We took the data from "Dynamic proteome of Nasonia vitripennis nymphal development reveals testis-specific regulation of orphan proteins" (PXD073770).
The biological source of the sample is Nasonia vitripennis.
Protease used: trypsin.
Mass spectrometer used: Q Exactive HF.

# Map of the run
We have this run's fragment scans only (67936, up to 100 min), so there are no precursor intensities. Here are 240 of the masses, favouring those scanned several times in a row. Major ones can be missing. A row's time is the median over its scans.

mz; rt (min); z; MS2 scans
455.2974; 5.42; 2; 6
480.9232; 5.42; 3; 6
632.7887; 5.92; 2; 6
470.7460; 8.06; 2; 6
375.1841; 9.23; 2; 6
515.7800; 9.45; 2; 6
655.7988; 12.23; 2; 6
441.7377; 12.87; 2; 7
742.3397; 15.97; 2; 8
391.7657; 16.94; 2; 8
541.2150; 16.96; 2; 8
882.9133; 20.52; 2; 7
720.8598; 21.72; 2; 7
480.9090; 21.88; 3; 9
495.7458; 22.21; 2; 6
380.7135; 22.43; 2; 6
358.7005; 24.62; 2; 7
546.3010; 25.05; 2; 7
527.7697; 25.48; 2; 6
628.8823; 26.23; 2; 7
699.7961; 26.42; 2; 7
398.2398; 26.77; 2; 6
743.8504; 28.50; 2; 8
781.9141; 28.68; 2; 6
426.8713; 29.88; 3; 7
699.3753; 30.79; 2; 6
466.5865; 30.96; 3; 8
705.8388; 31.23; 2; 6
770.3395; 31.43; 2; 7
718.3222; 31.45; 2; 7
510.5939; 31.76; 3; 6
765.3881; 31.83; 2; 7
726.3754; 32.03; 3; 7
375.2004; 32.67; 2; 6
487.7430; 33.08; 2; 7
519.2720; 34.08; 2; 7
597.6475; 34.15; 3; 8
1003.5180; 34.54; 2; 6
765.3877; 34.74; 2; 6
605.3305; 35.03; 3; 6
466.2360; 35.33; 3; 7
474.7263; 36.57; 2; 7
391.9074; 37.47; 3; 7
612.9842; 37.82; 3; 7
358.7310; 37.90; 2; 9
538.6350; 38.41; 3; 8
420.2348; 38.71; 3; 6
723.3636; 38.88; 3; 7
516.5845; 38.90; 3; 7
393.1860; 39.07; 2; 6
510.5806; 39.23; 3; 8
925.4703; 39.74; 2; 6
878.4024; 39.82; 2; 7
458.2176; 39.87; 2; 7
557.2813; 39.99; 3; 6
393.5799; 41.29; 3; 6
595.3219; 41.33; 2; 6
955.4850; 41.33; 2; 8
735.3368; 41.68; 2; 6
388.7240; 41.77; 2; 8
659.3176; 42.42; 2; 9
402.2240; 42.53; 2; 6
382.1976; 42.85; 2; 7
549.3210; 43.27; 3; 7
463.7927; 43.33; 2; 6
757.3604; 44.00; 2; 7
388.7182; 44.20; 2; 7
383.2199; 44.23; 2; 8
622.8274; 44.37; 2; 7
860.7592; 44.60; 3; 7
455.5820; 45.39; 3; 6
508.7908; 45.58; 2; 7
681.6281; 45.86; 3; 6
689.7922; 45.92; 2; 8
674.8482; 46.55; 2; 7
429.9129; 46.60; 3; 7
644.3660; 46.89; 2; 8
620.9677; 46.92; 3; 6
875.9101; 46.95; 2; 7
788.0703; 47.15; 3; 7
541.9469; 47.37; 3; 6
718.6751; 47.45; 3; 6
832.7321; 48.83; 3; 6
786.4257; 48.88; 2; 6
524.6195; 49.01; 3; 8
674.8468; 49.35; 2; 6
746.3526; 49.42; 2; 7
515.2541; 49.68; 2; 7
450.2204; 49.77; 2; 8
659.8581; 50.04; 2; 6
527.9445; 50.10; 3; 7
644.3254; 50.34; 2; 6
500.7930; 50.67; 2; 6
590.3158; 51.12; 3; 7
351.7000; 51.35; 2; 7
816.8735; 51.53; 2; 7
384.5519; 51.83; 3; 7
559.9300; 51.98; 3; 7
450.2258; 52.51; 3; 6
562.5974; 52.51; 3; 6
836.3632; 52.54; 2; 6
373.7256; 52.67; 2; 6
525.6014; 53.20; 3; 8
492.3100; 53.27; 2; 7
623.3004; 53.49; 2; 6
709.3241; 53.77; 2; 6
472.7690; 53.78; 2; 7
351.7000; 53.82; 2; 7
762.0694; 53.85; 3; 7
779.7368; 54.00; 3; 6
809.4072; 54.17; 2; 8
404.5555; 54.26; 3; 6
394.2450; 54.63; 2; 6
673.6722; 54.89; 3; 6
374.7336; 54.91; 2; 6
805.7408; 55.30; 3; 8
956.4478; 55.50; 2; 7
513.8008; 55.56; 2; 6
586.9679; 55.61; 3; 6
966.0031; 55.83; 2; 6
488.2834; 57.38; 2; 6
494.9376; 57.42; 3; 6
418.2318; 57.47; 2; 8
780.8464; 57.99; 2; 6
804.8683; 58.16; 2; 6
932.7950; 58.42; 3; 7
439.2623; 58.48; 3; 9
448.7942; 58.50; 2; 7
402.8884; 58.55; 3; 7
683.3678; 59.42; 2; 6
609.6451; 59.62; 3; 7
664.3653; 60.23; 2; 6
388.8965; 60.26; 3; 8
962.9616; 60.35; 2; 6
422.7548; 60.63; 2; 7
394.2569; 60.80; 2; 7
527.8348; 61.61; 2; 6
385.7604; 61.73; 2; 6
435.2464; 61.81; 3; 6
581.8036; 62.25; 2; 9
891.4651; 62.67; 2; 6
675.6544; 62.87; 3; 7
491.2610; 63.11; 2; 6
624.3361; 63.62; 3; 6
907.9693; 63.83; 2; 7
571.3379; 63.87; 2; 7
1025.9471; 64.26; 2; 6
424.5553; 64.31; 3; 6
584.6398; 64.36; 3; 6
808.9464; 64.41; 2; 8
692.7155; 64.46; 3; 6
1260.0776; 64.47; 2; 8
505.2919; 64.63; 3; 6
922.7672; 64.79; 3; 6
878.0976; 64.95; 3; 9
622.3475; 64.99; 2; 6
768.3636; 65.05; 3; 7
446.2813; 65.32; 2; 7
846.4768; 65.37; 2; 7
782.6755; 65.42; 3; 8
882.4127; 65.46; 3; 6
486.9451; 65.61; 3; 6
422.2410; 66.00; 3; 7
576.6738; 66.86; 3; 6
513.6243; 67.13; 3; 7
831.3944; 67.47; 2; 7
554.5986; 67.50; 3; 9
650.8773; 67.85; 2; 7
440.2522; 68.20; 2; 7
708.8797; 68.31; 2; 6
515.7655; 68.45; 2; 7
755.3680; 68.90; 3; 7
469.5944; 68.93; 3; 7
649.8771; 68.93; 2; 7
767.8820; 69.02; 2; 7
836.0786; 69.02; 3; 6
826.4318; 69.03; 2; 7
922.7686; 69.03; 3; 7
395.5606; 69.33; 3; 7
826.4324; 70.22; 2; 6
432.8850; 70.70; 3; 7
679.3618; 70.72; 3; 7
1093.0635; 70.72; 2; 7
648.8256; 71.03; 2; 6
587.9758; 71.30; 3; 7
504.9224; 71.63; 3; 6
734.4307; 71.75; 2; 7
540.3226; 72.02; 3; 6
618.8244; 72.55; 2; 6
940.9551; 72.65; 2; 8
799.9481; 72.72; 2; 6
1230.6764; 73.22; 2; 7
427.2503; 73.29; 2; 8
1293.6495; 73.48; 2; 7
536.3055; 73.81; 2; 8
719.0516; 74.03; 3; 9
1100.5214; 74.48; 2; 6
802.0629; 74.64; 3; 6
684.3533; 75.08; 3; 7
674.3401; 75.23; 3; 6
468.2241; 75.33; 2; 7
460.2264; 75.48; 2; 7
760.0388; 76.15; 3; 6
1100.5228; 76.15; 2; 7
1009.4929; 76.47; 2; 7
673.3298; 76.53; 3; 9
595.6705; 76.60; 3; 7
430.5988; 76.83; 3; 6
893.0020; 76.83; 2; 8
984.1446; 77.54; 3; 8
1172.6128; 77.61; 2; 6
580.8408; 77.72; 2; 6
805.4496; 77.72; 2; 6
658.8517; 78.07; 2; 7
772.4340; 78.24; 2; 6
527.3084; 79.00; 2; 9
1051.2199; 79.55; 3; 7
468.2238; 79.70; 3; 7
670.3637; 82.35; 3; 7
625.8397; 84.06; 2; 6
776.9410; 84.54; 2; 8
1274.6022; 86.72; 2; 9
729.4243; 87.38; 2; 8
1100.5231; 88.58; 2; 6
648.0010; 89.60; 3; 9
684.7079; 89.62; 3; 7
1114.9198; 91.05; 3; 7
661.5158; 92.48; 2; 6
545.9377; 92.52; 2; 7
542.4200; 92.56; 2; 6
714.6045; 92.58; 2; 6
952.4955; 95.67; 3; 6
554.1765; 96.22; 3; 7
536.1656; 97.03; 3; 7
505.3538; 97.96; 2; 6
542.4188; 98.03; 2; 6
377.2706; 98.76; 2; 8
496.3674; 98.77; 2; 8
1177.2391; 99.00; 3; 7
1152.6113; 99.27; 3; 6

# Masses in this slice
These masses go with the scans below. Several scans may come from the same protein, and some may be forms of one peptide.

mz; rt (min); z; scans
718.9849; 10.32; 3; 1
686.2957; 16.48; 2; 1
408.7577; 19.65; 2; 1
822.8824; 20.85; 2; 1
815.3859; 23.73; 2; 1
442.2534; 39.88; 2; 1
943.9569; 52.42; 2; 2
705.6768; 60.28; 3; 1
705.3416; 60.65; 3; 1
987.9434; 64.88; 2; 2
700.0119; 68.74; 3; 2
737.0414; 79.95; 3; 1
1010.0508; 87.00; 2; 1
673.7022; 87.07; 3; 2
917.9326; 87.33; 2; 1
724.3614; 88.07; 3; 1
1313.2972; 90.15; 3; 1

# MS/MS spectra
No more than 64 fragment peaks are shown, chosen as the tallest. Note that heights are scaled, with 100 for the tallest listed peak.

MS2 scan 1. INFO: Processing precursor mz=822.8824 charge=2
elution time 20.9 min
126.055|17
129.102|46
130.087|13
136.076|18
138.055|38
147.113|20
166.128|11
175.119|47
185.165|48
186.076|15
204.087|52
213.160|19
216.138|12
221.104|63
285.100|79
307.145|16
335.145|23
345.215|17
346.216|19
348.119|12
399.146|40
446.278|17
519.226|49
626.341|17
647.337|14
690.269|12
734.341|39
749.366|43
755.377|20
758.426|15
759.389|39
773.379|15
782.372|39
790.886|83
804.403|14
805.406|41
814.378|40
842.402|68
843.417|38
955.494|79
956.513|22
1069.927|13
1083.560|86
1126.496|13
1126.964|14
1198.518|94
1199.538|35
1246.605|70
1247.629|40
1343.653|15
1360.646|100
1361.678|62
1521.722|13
ID: M(ox)HNYQLSESNHLR
Confidence: high, 99%
Lower-ranked matches: nothing close
Protein: RRM domain-containing protein (A0A7M7H7S5)
Fragment matches: {"y11": 1360.646, "y9": 1083.560, "parent-CH4SO 2+": 790.886, "b2": 285.100, "y8": 955.494, "y10": 1246.605, "y7": 842.402, "b2-CH4SO": 221.104, "y1": 175.119, "y12 2+": 749.366, "b3": 399.146, "parent-NH3 2+": 814.378, "b3-CH4SO": 335.145, "y6": 755.377, "immonium Y": 136.076, "y5": 626.341, "y11-NH3": 1343.653, "b5": 690.269}

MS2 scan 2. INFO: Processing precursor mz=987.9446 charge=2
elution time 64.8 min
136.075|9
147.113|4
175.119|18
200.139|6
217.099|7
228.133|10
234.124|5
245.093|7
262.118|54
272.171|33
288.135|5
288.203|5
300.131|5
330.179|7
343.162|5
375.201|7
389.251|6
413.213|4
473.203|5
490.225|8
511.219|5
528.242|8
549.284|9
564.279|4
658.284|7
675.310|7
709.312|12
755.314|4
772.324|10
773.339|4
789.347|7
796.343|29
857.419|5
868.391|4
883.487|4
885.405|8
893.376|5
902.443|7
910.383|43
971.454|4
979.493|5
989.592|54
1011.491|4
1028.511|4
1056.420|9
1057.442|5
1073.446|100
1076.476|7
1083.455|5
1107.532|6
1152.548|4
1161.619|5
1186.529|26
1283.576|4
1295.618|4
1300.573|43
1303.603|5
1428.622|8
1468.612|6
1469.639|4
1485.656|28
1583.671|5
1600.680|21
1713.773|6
ID: FNLDGQNIYNSC(cam)C(cam)TLR
Confidence: high, 99%
Lower-ranked matches: nothing close
Protein: RRM domain-containing protein (A0A7M7H7S5)
Fragment matches: {"y8": 1073.446, "b2": 262.118, "y7": 910.383, "y10": 1300.573, "y6": 796.343, "y12": 1485.656, "y9": 1186.529, "y13": 1600.680, "y1": 175.119, "y5": 709.312, "internal-NL": 228.133, "b7-NH3": 772.324, "y8-NH3": 1056.420, "immonium Y": 136.075, "y4": 549.284, "y11": 1428.622, "b4": 490.225, "b8-NH3": 885.405, "b3": 375.201, "b6-NH3": 658.284, "b2-NH3": 245.093, "b7": 789.347, "b8": 902.443, "b6": 675.310, "y12-NH3": 1468.612, "internal-NL-CO": 200.139, "y14": 1713.773, "y3": 389.251, "internal-NLD": 343.162, "y2": 288.203, "b4-NH3": 473.203, "a2": 234.124, "internal-GQN": 300.131, "y13-NH3": 1583.671, "internal-GQNI": 413.213}

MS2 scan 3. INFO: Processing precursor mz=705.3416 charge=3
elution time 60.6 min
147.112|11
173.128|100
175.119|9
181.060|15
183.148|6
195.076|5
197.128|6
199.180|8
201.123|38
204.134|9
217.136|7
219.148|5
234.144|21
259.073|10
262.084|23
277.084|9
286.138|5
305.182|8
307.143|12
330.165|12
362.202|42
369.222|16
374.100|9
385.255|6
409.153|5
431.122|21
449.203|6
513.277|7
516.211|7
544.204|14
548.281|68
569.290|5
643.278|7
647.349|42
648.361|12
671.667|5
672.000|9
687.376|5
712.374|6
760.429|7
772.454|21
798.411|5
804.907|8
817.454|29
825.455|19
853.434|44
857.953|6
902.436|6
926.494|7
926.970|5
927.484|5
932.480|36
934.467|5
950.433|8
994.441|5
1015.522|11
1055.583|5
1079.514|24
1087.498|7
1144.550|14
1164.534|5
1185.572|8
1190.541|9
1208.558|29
ID: NM(ox)FPPNLVEAC(cam)IAQHQTK
Confidence: fairly high, 90%
Lower-ranked matches: nothing close
Protein: Amino acid transporter (A0A7M7PW28)
Fragment matches: {"y15 2+": 853.434, "b2": 262.084, "y7": 825.455, "y1": 147.112, "y14 2+": 804.907, "y10": 1185.572, "y4": 513.277, "y6": 712.374, "b3": 409.153, "y16 2+": 926.970, "y15 3+": 569.290}
Further peaks fit a co-eluting peptide: SIEM(ox)DGLVWGASK (2+, m/z 704.84): b2 201.123, y2 234.144, y3 305.182, b3 330.165, y4 362.202, y5 548.281, y6 647.349, y7 760.429, y8 817.454, y9 932.480, y10 1079.514, y11 1208.558

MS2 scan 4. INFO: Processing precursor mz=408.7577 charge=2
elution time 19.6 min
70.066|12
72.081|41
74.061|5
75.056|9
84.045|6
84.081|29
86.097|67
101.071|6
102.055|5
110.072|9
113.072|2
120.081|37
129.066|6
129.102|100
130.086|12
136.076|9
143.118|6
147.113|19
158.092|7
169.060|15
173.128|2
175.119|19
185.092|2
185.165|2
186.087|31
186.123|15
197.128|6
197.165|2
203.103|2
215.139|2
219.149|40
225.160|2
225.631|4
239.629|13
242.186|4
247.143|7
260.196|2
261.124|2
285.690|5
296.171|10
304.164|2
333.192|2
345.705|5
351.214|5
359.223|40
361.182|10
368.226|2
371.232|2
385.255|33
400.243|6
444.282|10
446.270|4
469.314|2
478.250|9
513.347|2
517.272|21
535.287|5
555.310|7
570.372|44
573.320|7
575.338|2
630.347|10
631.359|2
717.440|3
ID: VFGKPIR
Confidence: high, 98%
Lower-ranked matches: nothing close
Protein: RRM domain-containing protein (A0A7M7H7S5)
Fragment matches: {"immonium L/I": 86.097, "y5": 570.372, "immonium V": 72.081, "y6 2+": 359.223, "a2": 219.149, "immonium F": 120.081, "y3": 385.255, "immonium K-NH3": 84.081, "y1": 175.119, "internal-GK": 186.123, "immonium P": 70.066, "y1-NH3": 158.092, "b2": 247.143, "parent-NH3 2+": 400.243, "y5 2+": 285.690, "y6": 717.440, "y4": 513.347, "internal-FGK": 333.192, "y3-NH3": 368.226, "b3": 304.164}

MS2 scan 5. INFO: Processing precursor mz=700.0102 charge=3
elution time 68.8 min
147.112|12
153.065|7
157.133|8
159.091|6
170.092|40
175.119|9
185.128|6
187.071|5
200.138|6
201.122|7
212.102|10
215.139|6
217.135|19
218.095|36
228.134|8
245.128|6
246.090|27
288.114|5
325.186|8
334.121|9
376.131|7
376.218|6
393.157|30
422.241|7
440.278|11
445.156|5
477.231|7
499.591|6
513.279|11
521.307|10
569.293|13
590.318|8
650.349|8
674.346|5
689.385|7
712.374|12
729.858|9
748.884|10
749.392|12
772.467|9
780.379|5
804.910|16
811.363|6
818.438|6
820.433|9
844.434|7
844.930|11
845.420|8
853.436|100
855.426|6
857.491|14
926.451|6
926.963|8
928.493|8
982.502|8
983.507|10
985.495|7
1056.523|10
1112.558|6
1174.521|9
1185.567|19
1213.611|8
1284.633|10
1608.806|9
Relative to scan 3, this peptide measures about 15.99 Da lighter. The peaks in common include scan 3's y1, y4, y6, y10, y14 2+, y15 2+, y15 3+ and y16 2+. Moved by the same mass: that scan's b2 to 246.090, b3 to 393.157.
ID: NMFPPNLVEAC(cam)IAQHQTK
Confidence: high, 99%
Lower-ranked matches: nothing close
Protein: Amino acid transporter (A0A7M7PW28)
Fragment matches: {"y15 2+": 853.436, "a2": 218.095, "b3": 393.157, "b2": 246.090, "internal-FP-CO": 217.135, "y10": 1185.567, "y14 2+": 804.910, "y15 3+": 569.293, "y1": 147.112, "y6": 712.374, "y15-NH3 2+": 844.930, "y4": 513.279, "y9": 1056.523, "internal-PN": 212.102, "internal-PPNLV": 521.307, "y11": 1284.633, "y14": 1608.806, "internal-IA-CO": 157.133, "internal-NL": 228.134, "y16 2+": 926.963, "internal-PPNLVE": 650.349, "internal-PNL": 325.186, "b3-NH3": 376.131, "internal-PPNL": 422.241, "y8": 985.495, "y15-H2O 2+": 844.434, "y3": 376.218, "internal-FP": 245.128, "internal-IA": 185.128, "internal-NL-CO": 200.138}

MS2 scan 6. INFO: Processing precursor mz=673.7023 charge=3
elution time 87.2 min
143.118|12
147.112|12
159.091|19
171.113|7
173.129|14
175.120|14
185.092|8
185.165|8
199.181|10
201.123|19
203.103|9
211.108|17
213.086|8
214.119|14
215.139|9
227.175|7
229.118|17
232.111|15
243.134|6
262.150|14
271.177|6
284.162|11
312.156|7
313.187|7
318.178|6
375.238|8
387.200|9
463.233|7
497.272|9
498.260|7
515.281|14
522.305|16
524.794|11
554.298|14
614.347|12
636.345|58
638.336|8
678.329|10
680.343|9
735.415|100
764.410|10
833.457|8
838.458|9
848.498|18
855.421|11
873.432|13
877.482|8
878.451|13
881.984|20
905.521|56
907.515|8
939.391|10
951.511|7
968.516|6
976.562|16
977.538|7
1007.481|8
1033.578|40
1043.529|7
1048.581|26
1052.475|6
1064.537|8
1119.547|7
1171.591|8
ID: TTVNVVGDSLGAGIVNFLSR
Confidence: high, 99%
Lower-ranked matches: nothing close
Protein: Amino acid transporter (A0A7M7PW28)
Fragment matches: {"y6": 735.415, "y5": 636.345, "y8": 905.521, "y10": 1033.578, "internal-TV": 201.123, "y7": 848.498, "y4": 522.305, "y9": 976.562, "y1": 175.120, "y2": 262.150, "internal-TV-CO": 173.129, "internal-VN": 214.119, "b5": 515.281, "b9": 873.432, "b6": 614.347, "internal-LG-CO": 143.118, "b9-H2O": 855.421, "b3-H2O": 284.162, "b2": 203.103, "b5-H2O": 497.272, "y3": 375.238, "b2-H2O": 185.092, "b13": 1171.591, "b11": 1043.529, "internal-VNV": 313.187, "internal-LG": 171.113, "b5-NH3": 498.260, "b10-H2O": 968.516}

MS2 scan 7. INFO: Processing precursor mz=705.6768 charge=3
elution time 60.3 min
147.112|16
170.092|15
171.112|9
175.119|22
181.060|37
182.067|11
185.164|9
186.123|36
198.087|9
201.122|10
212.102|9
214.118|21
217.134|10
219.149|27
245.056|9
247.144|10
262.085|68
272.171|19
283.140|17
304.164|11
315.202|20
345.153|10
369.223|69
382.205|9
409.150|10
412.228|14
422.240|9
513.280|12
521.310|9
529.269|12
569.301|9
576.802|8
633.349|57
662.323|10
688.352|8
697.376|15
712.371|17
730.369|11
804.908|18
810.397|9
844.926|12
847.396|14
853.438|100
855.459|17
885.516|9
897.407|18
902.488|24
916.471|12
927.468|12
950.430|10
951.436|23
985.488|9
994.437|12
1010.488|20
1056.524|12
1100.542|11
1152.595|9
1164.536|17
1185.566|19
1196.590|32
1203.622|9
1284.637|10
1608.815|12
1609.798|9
ID: NM(ox)FPPNLVEAC(cam)IAQHQTK picked at isotope +1
Confidence: high, 99%
Lower-ranked matches: nothing close
Protein: Amino acid transporter (A0A7M7PW28)
Fragment matches: {"y15 2+": 853.438, "b2": 262.085, "y10": 1185.566, "y14 2+": 804.908, "y6": 712.371, "y1": 147.112, "y15-NH3 2+": 844.926, "y4": 513.280, "y9": 1056.524, "y14": 1608.815, "b3-CH4SO": 345.153, "y11": 1284.637, "b3": 409.150, "internal-PPNLV": 521.310, "b2-CH4SO": 198.087, "b2-NH3": 245.056, "internal-PPNL": 422.240, "y8": 985.488}

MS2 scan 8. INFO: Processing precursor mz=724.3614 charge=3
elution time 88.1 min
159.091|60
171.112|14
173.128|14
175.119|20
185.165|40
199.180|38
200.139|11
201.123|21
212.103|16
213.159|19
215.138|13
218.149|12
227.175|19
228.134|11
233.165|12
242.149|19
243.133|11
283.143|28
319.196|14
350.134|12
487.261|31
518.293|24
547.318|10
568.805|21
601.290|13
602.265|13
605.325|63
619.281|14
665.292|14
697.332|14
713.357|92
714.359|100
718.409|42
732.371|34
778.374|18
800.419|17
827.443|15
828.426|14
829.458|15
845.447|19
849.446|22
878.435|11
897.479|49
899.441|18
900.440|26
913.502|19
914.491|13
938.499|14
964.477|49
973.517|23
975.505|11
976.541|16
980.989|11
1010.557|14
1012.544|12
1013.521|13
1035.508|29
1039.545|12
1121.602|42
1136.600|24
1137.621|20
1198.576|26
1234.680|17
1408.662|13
ID: NGTFQALIQYADMLSAQTAK
Confidence: fairly high, 90%
Lower-ranked matches: nothing close
Protein: RRM domain-containing protein (A0A7M7H7S5)
Fragment matches: {"b7-H2O": 714.359, "y6": 605.325, "y9": 964.477, "y7": 718.409, "b7": 732.371, "y10": 1035.508, "y11": 1198.576, "y5": 518.293, "b9": 973.517, "y8": 849.446, "y2-NH3": 201.123, "b8": 845.447, "b8-H2O": 827.443, "b8-NH3": 828.426, "b6": 619.281, "y3": 319.196, "b6-NH3": 602.265, "internal-YAD": 350.134, "y2": 218.149, "y2-H2O": 200.139}

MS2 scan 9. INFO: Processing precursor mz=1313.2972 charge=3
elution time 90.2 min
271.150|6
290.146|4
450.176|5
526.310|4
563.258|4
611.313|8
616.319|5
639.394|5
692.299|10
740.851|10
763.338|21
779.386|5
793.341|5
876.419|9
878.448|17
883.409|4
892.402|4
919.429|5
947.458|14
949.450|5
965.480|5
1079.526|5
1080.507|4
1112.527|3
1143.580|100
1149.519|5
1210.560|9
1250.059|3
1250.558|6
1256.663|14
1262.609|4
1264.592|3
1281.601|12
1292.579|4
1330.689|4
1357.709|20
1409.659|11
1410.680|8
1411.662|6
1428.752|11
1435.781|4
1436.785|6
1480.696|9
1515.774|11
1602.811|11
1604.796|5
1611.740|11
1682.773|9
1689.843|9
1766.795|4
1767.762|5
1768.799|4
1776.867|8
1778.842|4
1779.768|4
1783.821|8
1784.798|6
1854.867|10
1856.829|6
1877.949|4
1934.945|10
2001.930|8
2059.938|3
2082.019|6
ID: RNPFTYVSNMAQAMATAFGTSSSSATLPVAIAC(cam)LEDR picked at isotope +2
Confidence: high, 99%
Lower-ranked matches: nothing close
Protein: Amino acid transporter (A0A7M7PW28)
Fragment matches: {"y10": 1143.580, "y6": 763.338, "y12": 1357.709, "b7": 878.448, "y11": 1256.663, "y8": 947.458, "b11": 1281.601, "y13": 1428.752, "y14": 1515.774, "b14": 1611.740, "y15": 1602.811, "b12": 1409.659, "b13 2+": 740.851, "y5": 692.299, "b17": 1854.867, "y19": 1934.945, "b13": 1480.696, "b10": 1210.560, "y7": 876.419, "b15": 1682.773, "y16": 1689.843, "y17": 1776.867, "b16": 1783.821, "b18": 2001.930, "y20": 2082.019, "b2": 271.150, "b6": 779.386, "b9": 1079.526, "b5": 616.319, "b8": 965.480, "b17-NH3 2+": 919.429, "y2": 290.146, "b16-NH3": 1766.795, "b16-H2O 2+": 883.409, "b20 2+": 1080.507}

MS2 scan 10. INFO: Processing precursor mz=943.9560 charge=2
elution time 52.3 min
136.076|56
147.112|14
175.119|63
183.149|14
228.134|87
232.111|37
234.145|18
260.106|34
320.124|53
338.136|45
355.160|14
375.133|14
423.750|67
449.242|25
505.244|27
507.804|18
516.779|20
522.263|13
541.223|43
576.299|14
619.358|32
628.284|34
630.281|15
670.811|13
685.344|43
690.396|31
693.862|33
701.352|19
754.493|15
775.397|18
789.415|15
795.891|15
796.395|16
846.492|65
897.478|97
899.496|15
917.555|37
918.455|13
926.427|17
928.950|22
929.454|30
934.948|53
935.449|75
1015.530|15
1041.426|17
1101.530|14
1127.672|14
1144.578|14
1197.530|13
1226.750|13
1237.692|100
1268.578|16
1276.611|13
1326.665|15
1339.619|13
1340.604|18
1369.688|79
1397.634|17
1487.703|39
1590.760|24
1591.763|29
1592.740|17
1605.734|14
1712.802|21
ID: SSYYPQEADRAPLSFR
Confidence: fairly high, 90%
Lower-ranked matches: nothing close
Protein: Amino acid transporter (A0A7M7PW28)
Fragment matches: {"y12-NH3": 1369.688, "parent-NH3 2+": 935.449, "y7": 846.492, "y1": 175.119, "immonium Y": 136.076, "parent-H2O 2+": 934.948, "b3-H2O": 320.124, "b3": 338.136, "y12-NH3 2+": 685.344, "y12 2+": 693.862, "y5": 619.358, "y6": 690.396, "b15": 1712.802, "y9 2+": 516.779, "y13 2+": 775.397, "b9": 1041.426, "b11": 1268.578, "y9-NH3": 1015.530, "y10-NH3": 1144.578, "internal-PQE": 355.160, "b10": 1197.530}
Further peaks fit a co-eluting peptide: KLKADVVYPIVNTNTEQENVDNISK (3+, m/z 944.50): y1 147.112, y2 234.145, y5 576.299, y7 789.415, b8 917.555, y8 918.455, b11 1226.750, y11 1276.611, y14 1605.734

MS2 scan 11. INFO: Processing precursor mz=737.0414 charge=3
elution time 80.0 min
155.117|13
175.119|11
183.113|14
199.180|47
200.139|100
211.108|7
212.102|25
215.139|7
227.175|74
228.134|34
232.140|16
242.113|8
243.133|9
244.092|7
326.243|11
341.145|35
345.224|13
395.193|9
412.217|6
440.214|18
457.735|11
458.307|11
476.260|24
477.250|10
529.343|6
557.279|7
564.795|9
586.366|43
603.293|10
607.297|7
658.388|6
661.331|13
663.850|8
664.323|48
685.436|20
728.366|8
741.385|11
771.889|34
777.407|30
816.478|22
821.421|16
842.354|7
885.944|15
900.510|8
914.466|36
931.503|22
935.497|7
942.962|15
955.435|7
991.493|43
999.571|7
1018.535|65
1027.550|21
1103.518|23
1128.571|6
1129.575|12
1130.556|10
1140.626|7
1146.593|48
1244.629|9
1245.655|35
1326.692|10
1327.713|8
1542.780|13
ID: NIPNEVSEGEIIHLGMPFGR
Confidence: high, 99%
Lower-ranked matches: nothing close
Protein: RRM domain-containing protein (A0A7M7H7S5)
Fragment matches: {"a2": 200.139, "internal-II": 227.175, "y6": 664.323, "internal-II-CO": 199.180, "y18 2+": 991.493, "y8": 914.466, "internal-PNE": 341.145, "y14 2+": 771.889, "b2": 228.134, "y7": 777.407, "internal-PN": 212.102, "y4": 476.260, "y9": 1027.550, "internal-PNEV": 440.214, "y15 2+": 821.421, "y2": 232.140, "y16 2+": 885.944, "y17 2+": 942.962, "y14": 1542.780, "y18 3+": 661.331, "y1": 175.119, "y8 2+": 457.735, "y12": 1326.692, "internal-EI": 243.133, "y13 2+": 728.366, "y12 2+": 663.850, "internal-EI-CO": 215.139, "internal-NE": 244.092, "b2-NH3": 211.108, "y10": 1140.626, "y5": 607.297}

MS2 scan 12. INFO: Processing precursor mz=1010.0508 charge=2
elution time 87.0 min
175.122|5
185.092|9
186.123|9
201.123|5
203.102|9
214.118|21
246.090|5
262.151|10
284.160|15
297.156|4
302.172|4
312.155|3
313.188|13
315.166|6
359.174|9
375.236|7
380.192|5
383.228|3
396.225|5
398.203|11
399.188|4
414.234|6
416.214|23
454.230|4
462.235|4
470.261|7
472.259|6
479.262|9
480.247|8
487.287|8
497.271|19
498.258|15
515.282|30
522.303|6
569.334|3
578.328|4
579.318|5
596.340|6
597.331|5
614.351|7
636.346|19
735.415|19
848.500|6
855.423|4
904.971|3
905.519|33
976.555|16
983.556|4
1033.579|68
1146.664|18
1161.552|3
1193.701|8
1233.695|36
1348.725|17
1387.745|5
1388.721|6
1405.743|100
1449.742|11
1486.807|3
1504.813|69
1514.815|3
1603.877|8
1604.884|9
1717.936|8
The same neutral mass as scan 6, at another charge and at about the same time. Shared peaks include scan 6's y3, y4, y5, y6, y7, y8, y9 and y10.
ID: TTVNVVGDSLGAGIVNFLSR
Confidence: high, 99%
Lower-ranked matches: nothing close
Protein: Amino acid transporter (A0A7M7PW28)
Fragment matches: {"y14": 1405.743, "y15": 1504.813, "y10": 1033.579, "y12": 1233.695, "y8": 905.519, "b5": 515.282, "b4": 416.214, "internal-VN": 214.118, "y5": 636.346, "y6": 735.415, "b5-H2O": 497.271, "y11": 1146.664, "y13": 1348.725, "y9": 976.555, "b3-H2O": 284.160, "b5-NH3": 498.258, "internal-VNV": 313.188, "b4-H2O": 398.203, "y2": 262.151, "b2": 203.102, "internal-VN-CO": 186.123, "y16 iso1": 1604.884, "b2-H2O": 185.092, "y16": 1603.877, "a5": 487.287, "y17": 1717.936, "b6": 614.351, "y3": 375.236, "b6-H2O": 596.340, "internal-TVNV": 414.234, "internal-TVN": 315.166, "y4": 522.303, "y14-NH3": 1388.721, "y7": 848.500, "y14-H2O": 1387.745, "internal-TV": 201.123, "y1": 175.122, "internal-TVN-H2O": 297.156, "b4-NH3": 399.188, "b9-H2O": 855.423, "b3": 302.172, "internal-NFLS": 462.235, "y15-H2O": 1486.807}

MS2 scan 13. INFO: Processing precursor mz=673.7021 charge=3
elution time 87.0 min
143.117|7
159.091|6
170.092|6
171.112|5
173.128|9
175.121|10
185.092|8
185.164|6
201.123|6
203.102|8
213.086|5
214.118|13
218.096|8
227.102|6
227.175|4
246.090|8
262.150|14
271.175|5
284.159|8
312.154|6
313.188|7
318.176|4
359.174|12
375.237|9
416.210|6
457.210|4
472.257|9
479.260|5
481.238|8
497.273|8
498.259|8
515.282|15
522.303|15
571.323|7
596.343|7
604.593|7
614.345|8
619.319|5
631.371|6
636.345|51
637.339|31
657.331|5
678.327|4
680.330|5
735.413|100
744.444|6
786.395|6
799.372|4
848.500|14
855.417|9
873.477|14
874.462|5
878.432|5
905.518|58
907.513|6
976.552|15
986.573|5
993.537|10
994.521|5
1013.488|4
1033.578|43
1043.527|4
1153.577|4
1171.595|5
Same precursor as scan 6 and at about the same time. The peaks in common include that scan's y3, y4, y5, y6, y7, y8, y9 and y10.
ID: TTVNVVGDSLGAGIVNFLSR
Confidence: high, 99%
Lower-ranked matches: nothing close
Protein: Amino acid transporter (A0A7M7PW28)
Fragment matches: {"y6": 735.413, "y8": 905.518, "y5": 636.345, "y10": 1033.578, "y9": 976.552, "b5": 515.282, "y4": 522.303, "y2": 262.150, "y7": 848.500, "internal-VN": 214.118, "y1": 175.121, "internal-TV-CO": 173.128, "y3": 375.237, "b9-H2O": 855.417, "b2": 203.102, "b2-H2O": 185.092, "b6": 614.345, "b5-H2O": 497.273, "b3-H2O": 284.159, "b5-NH3": 498.259, "b6-H2O": 596.343, "internal-VNV": 313.188, "internal-LG-CO": 143.117, "internal-TV": 201.123, "b8": 786.395, "b4": 416.210, "b13": 1171.595, "y5-NH3": 619.319, "internal-LG": 171.112, "b11": 1043.527, "b13-H2O": 1153.577}
Further peaks fit a co-eluting peptide: NMIIVPEMVGSIVGVYNGK (3+, m/z 674.03): b2 246.090, y3 318.176, b3 359.174, b4 472.257, y4 481.238, b5 571.323, y10 993.537

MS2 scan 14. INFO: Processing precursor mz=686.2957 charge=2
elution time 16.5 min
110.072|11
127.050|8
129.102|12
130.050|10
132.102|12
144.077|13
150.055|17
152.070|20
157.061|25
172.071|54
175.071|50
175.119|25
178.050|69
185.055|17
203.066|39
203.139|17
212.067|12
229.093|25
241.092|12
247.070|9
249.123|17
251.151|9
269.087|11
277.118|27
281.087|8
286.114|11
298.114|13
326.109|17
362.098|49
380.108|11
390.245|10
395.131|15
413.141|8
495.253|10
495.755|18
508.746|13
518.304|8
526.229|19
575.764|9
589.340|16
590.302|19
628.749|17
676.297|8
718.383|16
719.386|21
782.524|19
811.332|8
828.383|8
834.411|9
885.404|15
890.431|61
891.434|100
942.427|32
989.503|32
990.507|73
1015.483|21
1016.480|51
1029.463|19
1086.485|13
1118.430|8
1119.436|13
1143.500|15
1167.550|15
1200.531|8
ID: NGGGGSGGGDNHTTAI
Confidence: high, 99%
Lower-ranked matches: nothing close
Protein: Amino acid transporter (A0A7M7PW28)
Fragment matches: {"b2": 172.071, "y10": 942.427, "b3": 229.093, "y11": 1029.463, "b5-NH3": 326.109, "y2": 203.139, "y9": 885.404, "y13": 1143.500, "a2": 144.077, "y12": 1086.485, "y1": 132.102, "b3-NH3": 212.067, "immonium H": 110.072, "b4": 286.114, "b4-NH3": 269.087, "y14": 1200.531, "y8": 828.383, "b6-NH3": 413.141}

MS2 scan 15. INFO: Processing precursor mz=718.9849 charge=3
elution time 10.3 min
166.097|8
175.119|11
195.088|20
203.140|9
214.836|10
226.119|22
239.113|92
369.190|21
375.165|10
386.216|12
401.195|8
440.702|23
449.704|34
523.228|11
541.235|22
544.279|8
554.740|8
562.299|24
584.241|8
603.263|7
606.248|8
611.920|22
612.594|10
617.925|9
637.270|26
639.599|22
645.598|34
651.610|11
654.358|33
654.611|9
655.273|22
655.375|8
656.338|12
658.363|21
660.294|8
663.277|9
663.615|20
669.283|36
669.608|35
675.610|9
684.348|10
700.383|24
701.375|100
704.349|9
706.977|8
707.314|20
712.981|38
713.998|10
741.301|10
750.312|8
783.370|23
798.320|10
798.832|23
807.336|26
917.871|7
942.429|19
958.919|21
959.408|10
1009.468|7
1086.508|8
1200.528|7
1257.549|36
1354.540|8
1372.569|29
Compared with scan 14, this peptide measures about 783.36 Da heavier. The peaks in common include scan 14's y2, y10 and y14.
ID: HTSSQNKN(deam)GGGGSGGGDNHTTAI
Confidence: fairly high, 90%
Lower-ranked matches: nothing close
Protein: Amino acid transporter (A0A7M7PW28)
Fragment matches: {"b2": 239.113, "parent-H2O 3+": 712.981, "y15": 1257.549, "b8 2+": 449.704, "y16": 1372.569, "b18 2+": 807.336, "b6-H2O": 637.270, "b7": 783.370, "b8-H2O 2+": 440.702, "b6": 655.273, "b5": 541.235, "y21 2+": 958.919, "y10": 942.429, "y6": 656.338, "b5-H2O": 523.228, "b17-H2O 2+": 741.301, "b18-H2O 2+": 798.320, "y2": 203.140, "b12-H2O 2+": 554.740, "b17 2+": 750.312, "y14": 1200.528, "b20-NH3 2+": 917.871}

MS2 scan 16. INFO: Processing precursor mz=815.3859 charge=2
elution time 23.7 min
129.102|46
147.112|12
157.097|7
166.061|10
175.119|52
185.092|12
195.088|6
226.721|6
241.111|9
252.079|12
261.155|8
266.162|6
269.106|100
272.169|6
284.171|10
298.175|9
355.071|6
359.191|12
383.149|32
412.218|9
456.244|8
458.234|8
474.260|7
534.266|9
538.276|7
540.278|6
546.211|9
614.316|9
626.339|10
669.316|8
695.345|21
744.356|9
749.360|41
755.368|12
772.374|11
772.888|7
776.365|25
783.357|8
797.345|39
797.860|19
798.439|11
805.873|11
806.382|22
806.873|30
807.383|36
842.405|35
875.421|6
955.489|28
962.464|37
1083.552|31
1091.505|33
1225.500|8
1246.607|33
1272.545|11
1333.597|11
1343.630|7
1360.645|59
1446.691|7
ID: MHNYQLSESNHLR picked at isotope +1
Confidence: high, 99%
Lower-ranked matches: nothing close
Protein: RRM domain-containing protein (A0A7M7H7S5)
Fragment matches: {"b2": 269.106, "y11": 1360.645, "y1": 175.119, "y12 2+": 749.360, "y7": 842.405, "y10": 1246.607, "b3": 383.149, "y9": 1083.552, "y8": 955.489, "parent-NH3 2+": 806.382, "y6": 755.368, "parent-H2O 2+": 805.873, "y5": 626.339, "b4": 546.211, "a2": 241.111, "y11-NH3": 1343.630}

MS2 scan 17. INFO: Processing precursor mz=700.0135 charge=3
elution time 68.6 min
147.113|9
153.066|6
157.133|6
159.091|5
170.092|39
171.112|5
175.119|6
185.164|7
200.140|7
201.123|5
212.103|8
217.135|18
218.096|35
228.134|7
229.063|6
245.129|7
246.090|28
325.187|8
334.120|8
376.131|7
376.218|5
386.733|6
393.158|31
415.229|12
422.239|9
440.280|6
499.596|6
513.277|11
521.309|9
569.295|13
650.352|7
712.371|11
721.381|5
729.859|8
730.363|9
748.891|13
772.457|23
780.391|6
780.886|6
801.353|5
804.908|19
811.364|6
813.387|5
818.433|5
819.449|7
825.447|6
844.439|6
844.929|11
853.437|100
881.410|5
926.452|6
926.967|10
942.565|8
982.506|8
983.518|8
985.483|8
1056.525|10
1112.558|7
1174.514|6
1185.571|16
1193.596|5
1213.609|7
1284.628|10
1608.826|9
Same precursor as scan 5 and at about the same time. Shared peaks include scan 5's y9, y10, y11, y14, y14 2+, y15 2+, y15 3+ and y16 2+.
ID: NMFPPNLVEAC(cam)IAQHQTK
Confidence: high, 99%
Lower-ranked matches: nothing close
Protein: Amino acid transporter (A0A7M7PW28)
Fragment matches: {"y15 2+": 853.437, "a2": 218.096, "b3": 393.158, "b2": 246.090, "y14 2+": 804.908, "internal-FP-CO": 217.135, "y10": 1185.571, "y15 3+": 569.295, "y4": 513.277, "y6": 712.371, "y15-NH3 2+": 844.929, "y9": 1056.525, "y16 2+": 926.967, "y11": 1284.628, "y1": 147.113, "internal-PPNLV": 521.309, "internal-PPNL": 422.239, "y14": 1608.826, "internal-PNL": 325.187, "y8": 985.483, "internal-PN": 212.103, "internal-PPNLVE": 650.352, "internal-FP": 245.129, "internal-NL-CO": 200.140, "internal-NL": 228.134, "b3-NH3": 376.131, "y15-H2O 2+": 844.439, "b2-NH3": 229.063, "y7": 825.447, "y3": 376.218}

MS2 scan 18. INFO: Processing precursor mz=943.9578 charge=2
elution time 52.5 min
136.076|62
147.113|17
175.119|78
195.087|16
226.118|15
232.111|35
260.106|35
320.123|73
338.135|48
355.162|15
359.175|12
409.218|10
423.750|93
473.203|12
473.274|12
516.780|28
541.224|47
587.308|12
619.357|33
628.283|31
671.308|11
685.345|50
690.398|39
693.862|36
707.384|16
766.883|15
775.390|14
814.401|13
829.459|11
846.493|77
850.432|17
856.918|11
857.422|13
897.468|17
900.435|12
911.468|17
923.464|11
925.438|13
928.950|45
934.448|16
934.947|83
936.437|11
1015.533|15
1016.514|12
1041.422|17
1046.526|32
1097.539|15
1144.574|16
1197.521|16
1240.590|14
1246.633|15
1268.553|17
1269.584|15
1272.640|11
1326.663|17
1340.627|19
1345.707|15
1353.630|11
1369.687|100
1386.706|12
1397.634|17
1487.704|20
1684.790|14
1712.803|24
Same precursor as scan 10 and at about the same time. The peaks in common include that scan's b15, y1, y5, y6, y7, y9 2+, y12 2+ and y13 2+.
ID: SSYYPQEADRAPLSFR
Confidence: high, 99%
Lower-ranked matches: nothing close
Protein: Amino acid transporter (A0A7M7PW28)
Fragment matches: {"y12-NH3": 1369.687, "parent-H2O 2+": 934.947, "y1": 175.119, "y7": 846.493, "b3-H2O": 320.123, "immonium Y": 136.076, "y12-NH3 2+": 685.345, "b3": 338.135, "internal-PQEAD": 541.224, "y6": 690.398, "y12 2+": 693.862, "y5": 619.357, "y9 2+": 516.780, "b15": 1712.803, "b9": 1041.422, "b11": 1268.553, "y10-NH3": 1144.574, "b10": 1197.521, "y13-NH3 2+": 766.883, "y9-NH3": 1015.533, "internal-PQE": 355.162, "internal-PQ": 226.118, "a15": 1684.790, "y13 2+": 775.390, "y14 2+ iso1": 857.422, "y15 2+": 900.435, "y12": 1386.706, "y7-NH3": 829.459, "y11-NH3": 1272.640, "y14 2+": 856.918, "y3": 409.218}

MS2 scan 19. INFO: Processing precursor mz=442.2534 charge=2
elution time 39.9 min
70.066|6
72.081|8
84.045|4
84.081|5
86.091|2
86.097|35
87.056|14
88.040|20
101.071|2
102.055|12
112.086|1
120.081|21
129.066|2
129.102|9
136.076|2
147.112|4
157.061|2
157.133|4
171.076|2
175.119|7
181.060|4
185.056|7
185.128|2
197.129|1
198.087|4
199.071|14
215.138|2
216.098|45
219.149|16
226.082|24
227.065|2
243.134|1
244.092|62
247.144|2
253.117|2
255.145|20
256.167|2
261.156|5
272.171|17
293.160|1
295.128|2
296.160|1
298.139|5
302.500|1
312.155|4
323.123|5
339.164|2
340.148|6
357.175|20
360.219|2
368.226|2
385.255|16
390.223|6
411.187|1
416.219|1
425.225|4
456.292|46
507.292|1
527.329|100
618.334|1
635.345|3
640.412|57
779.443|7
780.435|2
ID: NELAALPR
Confidence: high, 99%
Lower-ranked matches: nothing close
Protein: Amino acid transporter (A0A7M7PW28)
Fragment matches: {"y5": 527.329, "b2": 244.092, "y6": 640.412, "y4": 456.292, "a2": 216.098, "immonium L/I": 86.097, "b2-H2O": 226.082, "b3": 357.175, "y2-NH3": 255.145, "y2": 272.171, "y3": 385.255, "a1": 87.056, "immonium E": 102.055, "y1": 175.119, "immonium P": 70.066, "b3-NH3": 340.148, "immonium E-H2O": 84.045, "internal-LA-CO": 157.133, "internal-LA": 185.128, "internal-EL-CO": 215.138, "b3-H2O": 339.164, "y3-NH3": 368.226, "internal-LAA": 256.167, "b2-NH3": 227.065, "immonium R-NH3": 112.086, "b4-NH3": 411.187, "internal-EL": 243.134}

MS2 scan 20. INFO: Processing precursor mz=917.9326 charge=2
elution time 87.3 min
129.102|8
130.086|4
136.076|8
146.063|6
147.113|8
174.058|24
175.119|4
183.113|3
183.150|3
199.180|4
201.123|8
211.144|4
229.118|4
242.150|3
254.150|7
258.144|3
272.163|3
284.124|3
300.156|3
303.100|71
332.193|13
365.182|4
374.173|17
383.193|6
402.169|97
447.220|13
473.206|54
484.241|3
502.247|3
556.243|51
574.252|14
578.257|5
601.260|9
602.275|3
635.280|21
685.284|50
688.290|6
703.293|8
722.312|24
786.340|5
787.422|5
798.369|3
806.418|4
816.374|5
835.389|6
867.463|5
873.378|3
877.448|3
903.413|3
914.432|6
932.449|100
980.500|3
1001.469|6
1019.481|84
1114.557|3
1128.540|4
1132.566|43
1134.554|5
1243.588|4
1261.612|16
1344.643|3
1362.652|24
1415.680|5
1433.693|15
ID: (ac)-MEVATELSPLSGMDGQK
Confidence: high, 99%
Lower-ranked matches: nothing close
Protein: Amino acid transporter (A0A7M7PW28)
Fragment matches: {"y9": 932.449, "b3": 402.169, "y10": 1019.481, "b2": 303.100, "b4": 473.206, "b5-H2O": 556.243, "b6-H2O": 685.284, "y11": 1132.566, "y7": 722.312, "b1": 174.058, "y13": 1362.652, "y6": 635.280, "a3": 374.173, "y12": 1261.612, "y14": 1433.693, "b5": 574.252, "y4": 447.220, "y3": 332.193, "internal-PLSGMD": 601.260, "internal-LS": 201.123, "b6": 703.293, "y1-H2O": 129.102, "y1": 147.113, "internal-VAT-H2O": 254.150, "y9-H2O": 914.432, "y10-H2O": 1001.469, "a1": 146.063, "y8": 835.389, "y14-H2O": 1415.680, "y5": 578.257, "b7": 816.374, "y1-NH3": 130.086, "internal-EV": 229.118, "y12-H2O": 1243.588, "internal-PL": 211.144, "y2-NH3": 258.144, "internal-PL-CO": 183.150, "b8": 903.413, "y13-H2O": 1344.643, "b7-H2O": 798.369, "internal-EVA": 300.156, "y11-H2O": 1114.557, "internal-LS-H2O": 183.113, "internal-VAT": 272.163}

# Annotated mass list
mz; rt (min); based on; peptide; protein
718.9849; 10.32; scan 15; HTSSQNKN(deam)GGGGSGGGDNHTTAI; Amino acid transporter (A0A7M7PW28)
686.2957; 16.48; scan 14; NGGGGSGGGDNHTTAI; Amino acid transporter (A0A7M7PW28)
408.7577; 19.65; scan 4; VFGKPIR; RRM domain-containing protein (A0A7M7H7S5)
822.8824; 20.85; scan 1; M(ox)HNYQLSESNHLR; RRM domain-containing protein (A0A7M7H7S5)
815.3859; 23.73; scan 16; MHNYQLSESNHLR picked at isotope +1; RRM domain-containing protein (A0A7M7H7S5)
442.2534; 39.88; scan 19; NELAALPR; Amino acid transporter (A0A7M7PW28)
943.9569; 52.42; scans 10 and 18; SSYYPQEADRAPLSFR; Amino acid transporter (A0A7M7PW28)
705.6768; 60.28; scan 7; NM(ox)FPPNLVEAC(cam)IAQHQTK picked at isotope +1; Amino acid transporter (A0A7M7PW28)
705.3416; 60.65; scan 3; NM(ox)FPPNLVEAC(cam)IAQHQTK; Amino acid transporter (A0A7M7PW28)
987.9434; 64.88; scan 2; FNLDGQNIYNSC(cam)C(cam)TLR; RRM domain-containing protein (A0A7M7H7S5)
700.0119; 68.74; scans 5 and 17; NMFPPNLVEAC(cam)IAQHQTK; Amino acid transporter (A0A7M7PW28)
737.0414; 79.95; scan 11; NIPNEVSEGEIIHLGMPFGR; RRM domain-containing protein (A0A7M7H7S5)
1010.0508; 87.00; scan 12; TTVNVVGDSLGAGIVNFLSR; Amino acid transporter (A0A7M7PW28)
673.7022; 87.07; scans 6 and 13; TTVNVVGDSLGAGIVNFLSR; Amino acid transporter (A0A7M7PW28)
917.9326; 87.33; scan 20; (ac)-MEVATELSPLSGMDGQK; Amino acid transporter (A0A7M7PW28)
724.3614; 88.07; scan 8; NGTFQALIQYADMLSAQTAK; RRM domain-containing protein (A0A7M7H7S5)
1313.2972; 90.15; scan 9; RNPFTYVSNMAQAMATAFGTSSSSATLPVAIAC(cam)LEDR picked at isotope +2; Amino acid transporter (A0A7M7PW28)

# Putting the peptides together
- Scans 1, 2, 4, 8, 11 and 16: 5 peptides of RRM domain-containing protein (A0A7M7H7S5). These scans cover residues 81-100, 234-269, 456-462 and 568-580 of its 588 residues.
- Scans 3, 5, 6, 7, 9, 10, 12, 13, 14, 15, 17, 18, 19 and 20: 8 peptides of Amino acid transporter (A0A7M7PW28). These scans cover residues 1-17, 23-38, 178-195, 322-358 and 459-509 of its 509 residues.